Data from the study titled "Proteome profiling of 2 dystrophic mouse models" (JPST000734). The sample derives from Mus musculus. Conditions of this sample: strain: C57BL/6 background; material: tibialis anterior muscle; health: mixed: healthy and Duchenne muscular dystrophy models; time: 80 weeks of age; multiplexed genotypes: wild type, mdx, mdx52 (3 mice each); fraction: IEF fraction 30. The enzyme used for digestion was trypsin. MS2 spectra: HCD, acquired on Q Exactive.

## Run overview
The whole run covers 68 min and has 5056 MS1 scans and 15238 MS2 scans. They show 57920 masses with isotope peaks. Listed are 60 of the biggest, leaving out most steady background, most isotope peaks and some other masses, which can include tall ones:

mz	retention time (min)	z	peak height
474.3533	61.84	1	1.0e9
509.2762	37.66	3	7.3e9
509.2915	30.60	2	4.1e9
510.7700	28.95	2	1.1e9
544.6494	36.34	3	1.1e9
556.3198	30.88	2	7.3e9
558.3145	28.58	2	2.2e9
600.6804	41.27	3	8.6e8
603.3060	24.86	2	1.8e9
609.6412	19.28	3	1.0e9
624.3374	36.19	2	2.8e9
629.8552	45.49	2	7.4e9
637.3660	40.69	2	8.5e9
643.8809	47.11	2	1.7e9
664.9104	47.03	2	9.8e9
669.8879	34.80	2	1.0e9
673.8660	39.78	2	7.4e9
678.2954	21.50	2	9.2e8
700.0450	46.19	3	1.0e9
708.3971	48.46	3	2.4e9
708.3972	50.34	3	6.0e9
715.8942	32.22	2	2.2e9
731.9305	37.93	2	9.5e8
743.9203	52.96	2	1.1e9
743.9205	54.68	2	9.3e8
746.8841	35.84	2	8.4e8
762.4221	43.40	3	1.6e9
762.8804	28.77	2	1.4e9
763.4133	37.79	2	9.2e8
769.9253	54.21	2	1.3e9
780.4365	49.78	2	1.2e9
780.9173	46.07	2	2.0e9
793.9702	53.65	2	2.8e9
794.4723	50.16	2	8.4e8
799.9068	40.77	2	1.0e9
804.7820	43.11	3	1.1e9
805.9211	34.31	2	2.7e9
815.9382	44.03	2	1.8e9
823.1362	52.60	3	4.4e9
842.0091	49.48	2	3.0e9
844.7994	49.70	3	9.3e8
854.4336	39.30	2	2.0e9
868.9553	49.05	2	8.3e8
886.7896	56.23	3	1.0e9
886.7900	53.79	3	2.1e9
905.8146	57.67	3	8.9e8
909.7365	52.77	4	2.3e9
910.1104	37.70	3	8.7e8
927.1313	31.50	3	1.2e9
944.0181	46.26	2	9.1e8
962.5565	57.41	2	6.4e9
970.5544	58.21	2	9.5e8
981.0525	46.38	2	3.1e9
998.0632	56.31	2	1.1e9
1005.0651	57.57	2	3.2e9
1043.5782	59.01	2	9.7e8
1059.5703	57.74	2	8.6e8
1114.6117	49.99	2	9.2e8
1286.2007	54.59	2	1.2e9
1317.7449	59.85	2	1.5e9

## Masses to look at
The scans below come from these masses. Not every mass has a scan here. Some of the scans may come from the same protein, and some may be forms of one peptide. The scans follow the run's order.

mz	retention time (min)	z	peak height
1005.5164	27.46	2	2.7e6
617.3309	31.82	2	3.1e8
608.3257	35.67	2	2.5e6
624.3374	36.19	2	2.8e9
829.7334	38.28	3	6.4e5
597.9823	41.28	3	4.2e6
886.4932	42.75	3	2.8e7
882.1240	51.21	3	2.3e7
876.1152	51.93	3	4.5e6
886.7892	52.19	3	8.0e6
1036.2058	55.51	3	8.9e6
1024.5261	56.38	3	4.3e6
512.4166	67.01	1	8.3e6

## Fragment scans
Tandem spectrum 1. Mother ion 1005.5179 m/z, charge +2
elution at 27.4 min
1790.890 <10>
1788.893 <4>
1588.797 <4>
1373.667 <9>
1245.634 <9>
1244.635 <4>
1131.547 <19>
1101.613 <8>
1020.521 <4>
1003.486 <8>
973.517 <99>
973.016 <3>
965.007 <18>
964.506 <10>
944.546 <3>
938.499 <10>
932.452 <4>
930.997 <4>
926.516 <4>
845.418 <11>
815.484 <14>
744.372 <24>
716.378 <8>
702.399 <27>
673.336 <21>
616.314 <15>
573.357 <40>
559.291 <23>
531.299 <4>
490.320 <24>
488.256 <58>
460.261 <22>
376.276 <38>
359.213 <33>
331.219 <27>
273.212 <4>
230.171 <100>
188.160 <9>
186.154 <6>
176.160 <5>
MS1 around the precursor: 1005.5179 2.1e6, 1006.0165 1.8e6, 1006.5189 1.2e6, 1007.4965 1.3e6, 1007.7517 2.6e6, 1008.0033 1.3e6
First choice: (+229.16)-EEAGGATSAQIEM(+15.99)NK(+229.16)
Assignment confidence: 0.99
Ion assignments:
376.276  y1
490.320  y2
359.213  b1
488.256  b2
559.291  b3
616.314  b4
673.336  b5
744.372  b6
845.418  b7
932.452  b8
1003.486  b9
1131.547  b10
1244.635  b11
1373.667  b12
573.357  y3-CH4SO
702.399  y4-CH4SO
815.484  y5-CH4SO
1101.613  y8-CH4SO
331.219  a1
460.261  a2
531.299  a3
716.378  a6
973.517  p-CH4SO++
230.171  whole tag

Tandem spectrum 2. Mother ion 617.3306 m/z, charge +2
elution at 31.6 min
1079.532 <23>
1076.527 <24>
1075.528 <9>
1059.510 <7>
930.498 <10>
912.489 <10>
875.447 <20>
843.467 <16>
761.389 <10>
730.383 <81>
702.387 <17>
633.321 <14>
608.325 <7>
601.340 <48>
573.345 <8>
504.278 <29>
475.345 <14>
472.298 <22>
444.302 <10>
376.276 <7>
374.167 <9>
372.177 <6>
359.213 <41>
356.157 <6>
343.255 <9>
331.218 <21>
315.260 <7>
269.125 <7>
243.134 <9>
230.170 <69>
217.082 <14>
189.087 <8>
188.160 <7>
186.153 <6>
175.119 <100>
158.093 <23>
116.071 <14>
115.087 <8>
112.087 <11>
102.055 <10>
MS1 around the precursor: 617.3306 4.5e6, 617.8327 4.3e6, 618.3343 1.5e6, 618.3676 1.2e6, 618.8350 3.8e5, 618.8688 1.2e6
First choice: (+229.16)-ELEEISER
Assignment confidence: 0.50
Lower-ranked matches: (+229.16)-ELEELSER 0.50
These differ only by I and L, which have the same mass.
Ion assignments, assuming the first:
175.119  y1
504.278  y4
633.321  y5
875.447  y7
359.213  b1
472.298  b2
601.340  b3
730.383  b4
843.467  b5
930.498  b6
158.093  y1-NH3
374.167  y3-NH3
912.489  b6-H2O
331.218  a1
444.302  a2
573.345  a3
702.387  a4
608.325  p-H2O++
189.087  internal SE-CO
217.082  internal SE
243.134  internal LE
372.177  internal LEE
102.055  imm(E)
112.087  imm(R-NH3)
230.170  whole tag

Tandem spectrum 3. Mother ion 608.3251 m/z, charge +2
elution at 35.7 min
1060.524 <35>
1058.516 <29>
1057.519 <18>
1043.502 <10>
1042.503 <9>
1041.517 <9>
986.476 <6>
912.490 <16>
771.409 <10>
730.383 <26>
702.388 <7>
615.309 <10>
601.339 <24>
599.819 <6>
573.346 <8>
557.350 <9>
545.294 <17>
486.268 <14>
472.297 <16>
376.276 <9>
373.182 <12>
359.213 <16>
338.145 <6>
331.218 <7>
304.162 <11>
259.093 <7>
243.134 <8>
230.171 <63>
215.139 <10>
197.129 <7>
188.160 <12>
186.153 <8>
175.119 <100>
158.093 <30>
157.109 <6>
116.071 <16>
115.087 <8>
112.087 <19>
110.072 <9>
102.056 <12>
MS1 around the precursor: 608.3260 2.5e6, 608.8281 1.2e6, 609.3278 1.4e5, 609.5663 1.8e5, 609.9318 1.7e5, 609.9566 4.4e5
First choice: (+229.16)-ELEEIS(-18.01)ER
Assignment confidence: 0.45
Lower-ranked matches: (+229.16)-ELEELS(-18.01)ER 0.45
These differ only by I and L, which have the same mass.
Ion assignments, assuming the first:
175.119  y1
304.162  y2
373.182  y3
486.268  y4
615.309  y5
359.213  b1
472.297  b2
601.339  b3
730.383  b4
912.490  b6
157.109  y1-H2O
158.093  y1-NH3
331.218  a1
573.346  a3
702.388  a4
215.139  internal LE-CO
243.134  internal LE
259.093  internal EE
102.056  imm(E)
112.087  imm(R-NH3)
230.171  whole tag

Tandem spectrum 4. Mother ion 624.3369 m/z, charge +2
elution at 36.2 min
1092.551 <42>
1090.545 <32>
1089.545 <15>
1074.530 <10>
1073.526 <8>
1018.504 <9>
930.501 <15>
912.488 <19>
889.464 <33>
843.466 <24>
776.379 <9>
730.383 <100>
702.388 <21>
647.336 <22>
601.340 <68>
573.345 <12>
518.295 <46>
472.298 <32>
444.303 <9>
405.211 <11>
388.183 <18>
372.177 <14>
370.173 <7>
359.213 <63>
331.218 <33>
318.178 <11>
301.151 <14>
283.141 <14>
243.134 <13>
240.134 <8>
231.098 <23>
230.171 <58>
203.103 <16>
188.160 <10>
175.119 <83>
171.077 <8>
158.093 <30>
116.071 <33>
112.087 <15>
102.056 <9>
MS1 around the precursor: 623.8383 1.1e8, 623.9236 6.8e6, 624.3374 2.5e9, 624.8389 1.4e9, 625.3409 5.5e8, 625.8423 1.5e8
First choice: (+229.16)-ELEEISE(+14.02)R
Assignment confidence: 0.45
Lower-ranked matches: (+229.16)-ELEELSE(+14.02)R 0.45
These differ only by I and L, which have the same mass.
Ion assignments, assuming the first:
175.119  y1
318.178  y2
405.211  y3
518.295  y4
647.336  y5
776.379  y6
889.464  y7
359.213  b1
472.298  b2
601.340  b3
730.383  b4
843.466  b5
930.501  b6
158.093  y1-NH3
301.151  y2-NH3
388.183  y3-NH3
912.488  b6-H2O
331.218  a1
444.303  a2
573.345  a3
702.388  a4
203.103  internal SE(+14.02)-CO
231.098  internal SE(+14.02)
243.134  internal LE
372.177  internal LEE
102.056  imm(E)
112.087  imm(R-NH3)
230.171  whole tag

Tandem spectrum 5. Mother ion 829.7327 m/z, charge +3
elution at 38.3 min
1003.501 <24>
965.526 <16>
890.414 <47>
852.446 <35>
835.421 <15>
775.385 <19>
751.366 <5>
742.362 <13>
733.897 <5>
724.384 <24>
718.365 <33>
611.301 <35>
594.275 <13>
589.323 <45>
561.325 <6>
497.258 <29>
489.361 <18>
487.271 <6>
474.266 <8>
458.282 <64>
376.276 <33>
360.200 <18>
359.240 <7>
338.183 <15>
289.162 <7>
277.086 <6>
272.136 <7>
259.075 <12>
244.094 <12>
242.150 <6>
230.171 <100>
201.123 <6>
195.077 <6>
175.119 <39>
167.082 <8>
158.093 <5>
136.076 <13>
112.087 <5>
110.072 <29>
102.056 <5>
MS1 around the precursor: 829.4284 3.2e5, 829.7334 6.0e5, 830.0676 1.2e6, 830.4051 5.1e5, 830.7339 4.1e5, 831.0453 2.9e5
First choice: (+229.16)-K(+100.02)MEGDLNEM(+15.99)EIQLNHANR
Assignment confidence: 0.90
Ion assignments:
175.119  y1
289.162  y2
360.200  y3
497.258  y4
611.301  y5
724.384  y6
852.446  y7
965.526  y8
458.282  b1
589.323  b2
718.365  b3
775.385  b4
890.414  b5
1003.501  b6
158.093  y1-NH3
272.136  y2-NH3
594.275  y5-NH3
835.421  y7-NH3
561.325  a2
242.150  internal IQ
244.094  internal NE
259.075  internal EM(+15.99)-H2O
277.086  internal EM(+15.99)
102.056  imm(E)
110.072  imm(H)
112.087  imm(R-NH3)
230.171  whole tag

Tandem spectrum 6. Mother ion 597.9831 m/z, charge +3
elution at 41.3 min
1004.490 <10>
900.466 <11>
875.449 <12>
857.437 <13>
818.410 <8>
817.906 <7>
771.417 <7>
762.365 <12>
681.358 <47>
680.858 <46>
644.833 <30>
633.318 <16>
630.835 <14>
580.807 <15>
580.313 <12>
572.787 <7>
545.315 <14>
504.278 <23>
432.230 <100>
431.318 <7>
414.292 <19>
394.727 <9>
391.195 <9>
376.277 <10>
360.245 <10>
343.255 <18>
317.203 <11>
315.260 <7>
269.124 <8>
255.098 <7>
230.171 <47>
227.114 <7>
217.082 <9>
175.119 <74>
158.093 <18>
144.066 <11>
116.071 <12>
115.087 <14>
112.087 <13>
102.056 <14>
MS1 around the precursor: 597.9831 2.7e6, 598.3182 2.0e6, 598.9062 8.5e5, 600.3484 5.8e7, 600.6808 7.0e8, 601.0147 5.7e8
First choice: (+229.16)-SDLSRELEEISER
Assignment confidence: 0.99
Ion assignments:
175.119  y1
391.195  y3
504.278  y4
633.318  y5
762.365  y6
875.449  y7
1004.490  y8
680.858  y11++
317.203  b1
432.230  b2
545.315  b3
394.727  b5++
580.313  b8++
644.833  b9++
158.093  y1-NH3
857.437  y7-H2O
771.417  b5-NH3
900.466  b6-NH3
217.082  internal SE
102.056  imm(E)
112.087  imm(R-NH3)
230.171  whole tag
681.358  y11++ iso1

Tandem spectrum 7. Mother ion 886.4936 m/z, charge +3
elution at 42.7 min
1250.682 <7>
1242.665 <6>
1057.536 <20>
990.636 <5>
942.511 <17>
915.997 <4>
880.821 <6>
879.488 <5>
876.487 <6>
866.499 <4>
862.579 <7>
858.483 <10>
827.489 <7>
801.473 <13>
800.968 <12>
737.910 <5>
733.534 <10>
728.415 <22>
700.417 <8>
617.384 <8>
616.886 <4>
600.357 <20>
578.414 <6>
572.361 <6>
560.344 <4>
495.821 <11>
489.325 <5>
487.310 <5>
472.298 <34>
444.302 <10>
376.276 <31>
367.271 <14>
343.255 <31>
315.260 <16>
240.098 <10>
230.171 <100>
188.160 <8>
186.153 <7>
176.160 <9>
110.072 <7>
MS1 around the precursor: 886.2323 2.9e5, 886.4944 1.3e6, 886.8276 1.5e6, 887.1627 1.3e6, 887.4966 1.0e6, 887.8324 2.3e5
First choice: (+229.16)-LEQQVDDLEGS(-18.01)LEQEK(+229.16)K(+229.16)
Assignment confidence: 0.60
Lower-ranked matches: (+229.16)-LEQQVDDLE(-18.01)GSLEQEK(+229.16)K(+229.16) 0.25
Localization is not certain.
Ion assignments, assuming the first:
376.276  y1
733.534  y2
367.271  y2++
862.579  y3
990.636  y4
495.821  y4++
560.344  y5++
616.886  y6++
800.968  y10++
858.483  y11++
915.997  y12++
343.255  b1
472.298  b2
600.357  b3
728.415  b4
827.489  b5
942.511  b6
1057.536  b7
487.310  y4-NH3++
315.260  a1
444.302  a2
572.361  a3
700.417  a4
880.821  p-NH3+++
230.171  whole tag
801.473  y10++ iso1

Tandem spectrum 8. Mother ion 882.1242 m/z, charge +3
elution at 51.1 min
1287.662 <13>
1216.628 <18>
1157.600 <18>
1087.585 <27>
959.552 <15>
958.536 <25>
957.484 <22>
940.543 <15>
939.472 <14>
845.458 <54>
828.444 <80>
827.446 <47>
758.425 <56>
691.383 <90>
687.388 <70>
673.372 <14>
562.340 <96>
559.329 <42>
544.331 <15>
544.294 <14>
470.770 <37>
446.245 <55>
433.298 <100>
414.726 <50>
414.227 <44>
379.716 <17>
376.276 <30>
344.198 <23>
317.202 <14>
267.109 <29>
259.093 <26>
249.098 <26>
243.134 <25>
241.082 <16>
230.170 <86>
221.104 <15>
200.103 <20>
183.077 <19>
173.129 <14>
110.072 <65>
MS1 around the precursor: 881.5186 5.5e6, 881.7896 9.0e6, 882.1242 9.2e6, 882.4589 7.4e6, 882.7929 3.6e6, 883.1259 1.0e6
First choice: (+229.16)-SELQASLEEAEASLEHEEGK(+229.16)
Assignment confidence: 0.90
Ion assignments:
376.276  y1
433.298  y2
562.340  y3
691.383  y4
828.444  y5
414.726  y5++
957.484  y6
1157.600  y8
317.202  b1
446.245  b2
559.329  b3
687.388  b4
758.425  b5
845.458  b6
958.536  b7
1087.585  b8
1216.628  b9
1287.662  b10
544.331  y3-H2O
673.372  y4-H2O
939.472  y6-H2O
827.446  b6-H2O
200.103  internal QA
241.082  internal EE-H2O
243.134  internal EL
249.098  internal EH-H2O
259.093  internal EE
267.109  internal EH
110.072  imm(H)
230.170  whole tag

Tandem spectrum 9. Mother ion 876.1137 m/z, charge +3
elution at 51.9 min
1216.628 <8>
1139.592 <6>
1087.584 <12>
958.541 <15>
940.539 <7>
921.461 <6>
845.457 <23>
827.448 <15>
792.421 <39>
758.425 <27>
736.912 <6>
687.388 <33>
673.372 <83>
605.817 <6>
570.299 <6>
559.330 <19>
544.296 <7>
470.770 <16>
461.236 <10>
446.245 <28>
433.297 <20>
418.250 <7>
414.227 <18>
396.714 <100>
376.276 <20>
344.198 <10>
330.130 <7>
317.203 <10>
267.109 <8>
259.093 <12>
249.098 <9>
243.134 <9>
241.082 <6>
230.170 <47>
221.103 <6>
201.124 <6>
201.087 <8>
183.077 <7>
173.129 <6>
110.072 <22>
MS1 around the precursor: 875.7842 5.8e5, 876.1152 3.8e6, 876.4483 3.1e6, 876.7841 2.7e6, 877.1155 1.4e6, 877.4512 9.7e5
First choice: (+229.16)-SELQASLEEAEASLEHE(-18.01)EGK(+229.16)
Assignment confidence: 0.45
Lower-ranked matches: (+229.16)-SELQASLEEAEASLEHEE(-18.01)GK(+229.16) 0.45
Localization is not certain.
Ion assignments, assuming the first:
376.276  y1
433.297  y2
673.372  y4
1139.592  y8
570.299  y8++
605.817  y9++
317.203  b1
446.245  b2
559.330  b3
687.388  b4
758.425  b5
845.457  b6
958.541  b7
1087.584  b8
1216.628  b9
792.421  y5-H2O
396.714  y5-H2O++
921.461  y6-H2O
461.236  y6-H2O++
827.448  b6-H2O
940.539  b7-H2O
418.250  a2
173.129  internal SL-CO
183.077  internal EA-H2O
201.087  internal EA
201.124  internal SL
221.103  internal HE(-18.01)-CO
241.082  internal E(-18.01)E
243.134  internal EL
249.098  internal HE(-18.01)
259.093  internal EE
267.109  internal EH
330.130  internal EEA
110.072  imm(H)
230.170  whole tag

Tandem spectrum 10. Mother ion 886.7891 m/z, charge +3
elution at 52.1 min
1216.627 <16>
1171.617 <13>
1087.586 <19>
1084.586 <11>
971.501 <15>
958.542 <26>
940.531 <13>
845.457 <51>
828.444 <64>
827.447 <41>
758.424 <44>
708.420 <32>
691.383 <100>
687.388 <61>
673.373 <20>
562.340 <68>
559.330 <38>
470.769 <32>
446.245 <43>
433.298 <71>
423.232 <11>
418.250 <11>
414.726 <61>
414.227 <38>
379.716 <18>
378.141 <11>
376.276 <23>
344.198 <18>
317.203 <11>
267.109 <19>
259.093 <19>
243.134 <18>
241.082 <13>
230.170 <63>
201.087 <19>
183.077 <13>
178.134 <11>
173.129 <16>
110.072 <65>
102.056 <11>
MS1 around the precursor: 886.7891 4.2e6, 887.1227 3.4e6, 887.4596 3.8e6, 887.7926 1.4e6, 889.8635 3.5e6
Relative to scan 8, this peptide measures about 13.99 Da heavier. The peaks in common include that scan's b8, b9, y1, y2, y3, y4, y5 and y5++. Shifted by that mass: that scan's y6 to 971.501, y8 to 1171.617.
First choice: (+229.16)-SELQASLEEAEASLE(+14.02)HEEGK(+229.16)
Assignment confidence: 0.90
Ion assignments:
376.276  y1
433.298  y2
562.340  y3
691.383  y4
828.444  y5
414.726  y5++
971.501  y6
1084.586  y7
1171.617  y8
317.203  b1
446.245  b2
559.330  b3
687.388  b4
758.424  b5
845.457  b6
958.542  b7
1087.586  b8
1216.627  b9
673.373  y4-H2O
827.447  b6-H2O
940.531  b7-H2O
418.250  a2
183.077  internal EA-H2O
201.087  internal EA
241.082  internal EE-H2O
243.134  internal EL
259.093  internal EE
267.109  internal HE
102.056  imm(E)
110.072  imm(H)
230.170  whole tag

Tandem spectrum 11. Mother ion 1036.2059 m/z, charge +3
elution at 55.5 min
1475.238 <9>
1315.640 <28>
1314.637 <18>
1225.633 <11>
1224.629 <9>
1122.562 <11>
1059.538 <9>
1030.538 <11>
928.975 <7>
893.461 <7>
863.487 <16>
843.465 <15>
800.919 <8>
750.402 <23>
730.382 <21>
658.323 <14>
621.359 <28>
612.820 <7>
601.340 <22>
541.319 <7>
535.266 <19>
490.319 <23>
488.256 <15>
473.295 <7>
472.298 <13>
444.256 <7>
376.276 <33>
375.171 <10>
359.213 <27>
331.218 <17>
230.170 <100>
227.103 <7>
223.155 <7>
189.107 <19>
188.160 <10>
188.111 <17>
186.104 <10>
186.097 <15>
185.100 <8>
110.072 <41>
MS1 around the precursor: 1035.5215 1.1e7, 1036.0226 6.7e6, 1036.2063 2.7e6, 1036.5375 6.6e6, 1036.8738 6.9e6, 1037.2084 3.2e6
First choice: (+229.16)-ELEEISERLE(+14.02)EAGGATSAQIEMNK(+229.16)
Assignment confidence: 0.40
Lower-ranked matches: (+229.16)-ELEEISERLEE(+14.02)AGGATSAQIEMNK(+229.16) 0.40
Localization is not certain.
Ion assignments, assuming the first:
376.276  y1
490.319  y2
621.359  y3
750.402  y4
863.487  y5
359.213  b1
472.298  b2
601.340  b3
730.382  b4
843.465  b5
1059.538  b7
800.919  b11++
893.461  b14++
928.975  b15++
1122.562  b19++
473.295  y2-NH3
331.218  a1
1030.538  p-NH3+++
230.170  whole tag

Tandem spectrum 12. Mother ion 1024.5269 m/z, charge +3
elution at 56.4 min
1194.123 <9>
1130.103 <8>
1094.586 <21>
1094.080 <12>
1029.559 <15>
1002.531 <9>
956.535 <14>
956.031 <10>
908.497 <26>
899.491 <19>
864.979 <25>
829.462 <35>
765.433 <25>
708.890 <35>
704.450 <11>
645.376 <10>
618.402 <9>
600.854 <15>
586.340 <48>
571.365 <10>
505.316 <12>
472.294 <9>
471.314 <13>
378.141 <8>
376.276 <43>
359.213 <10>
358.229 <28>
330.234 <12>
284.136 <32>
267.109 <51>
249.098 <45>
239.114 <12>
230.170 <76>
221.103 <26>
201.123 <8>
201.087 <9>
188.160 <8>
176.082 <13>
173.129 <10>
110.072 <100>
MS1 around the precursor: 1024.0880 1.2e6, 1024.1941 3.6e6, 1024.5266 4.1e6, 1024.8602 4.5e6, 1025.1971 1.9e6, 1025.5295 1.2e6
First choice: (+229.16)-QIDQEK(+229.16)SELQASLEEAEASLEHE
Assignment confidence: 0.90
Ion assignments:
358.229  b1
471.314  b2
586.340  b3
600.854  b6++
708.890  b8++
765.433  b9++
829.462  b10++
864.979  b11++
908.497  b12++
1029.559  b14++
1094.080  b15++
1194.123  b17++
267.109  y2-H2O
899.491  b12-H2O++
956.031  b13-H2O++
330.234  a1
173.129  internal SL-CO
201.087  internal EA
201.123  internal SL
110.072  imm(H)
230.170  whole tag
956.535  b13-H2O++ iso1
1094.586  b15++ iso1

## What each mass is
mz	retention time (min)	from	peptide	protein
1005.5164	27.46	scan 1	(+229.16)-EEAGGATSAQIEM(+15.99)NK(+229.16)	Myh4 (or a close relative)
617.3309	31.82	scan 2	(+229.16)-ELEEISER (I or L uncertain)	Myh4 (or a close relative)
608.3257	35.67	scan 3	(+229.16)-ELEEIS(-18.01)ER (I or L uncertain)	Myh4 (or a close relative)
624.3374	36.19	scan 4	(+229.16)-ELEEISE(+14.02)R (I or L uncertain)	Myh4 (or a close relative)
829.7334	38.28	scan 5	(+229.16)-K(+100.02)MEGDLNEM(+15.99)EIQLNHANR	Myh4 (or a close relative)
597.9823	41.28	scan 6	(+229.16)-SDLSRELEEISER	Myh4 (or a close relative)
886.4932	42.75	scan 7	(+229.16)-LEQQVDDLEGS(-18.01)LEQEK(+229.16)K(+229.16) (site uncertain)	Myh4 (or a close relative)
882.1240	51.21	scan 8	(+229.16)-SELQASLEEAEASLEHEEGK(+229.16)	Myh4
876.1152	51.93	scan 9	(+229.16)-SELQASLEEAEASLEHE(-18.01)EGK(+229.16) (site uncertain)	Myh4
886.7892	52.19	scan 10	(+229.16)-SELQASLEEAEASLE(+14.02)HEEGK(+229.16)	Myh4
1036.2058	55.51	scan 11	(+229.16)-ELEEISERLE(+14.02)EAGGATSAQIEMNK(+229.16) (only a guess)	Myh4 (or a close relative), if the peptide is right
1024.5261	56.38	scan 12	(+229.16)-QIDQEK(+229.16)SELQASLEEAEASLEHE	Myh4
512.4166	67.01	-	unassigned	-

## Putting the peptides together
- Scans 1, 2, 3, 4, 5, 6, 7, 8, 9, 10 and 12: 7 peptides of Myosin-4 (Myh4, Q5SX39). These scans cover residues 1031-1047, 1141-1153, 1155-1169, 1536-1561 and 1621-1638 of its 1939 residues. 5 of the peptides could also come from a close relative. Scan 11 may belong here too.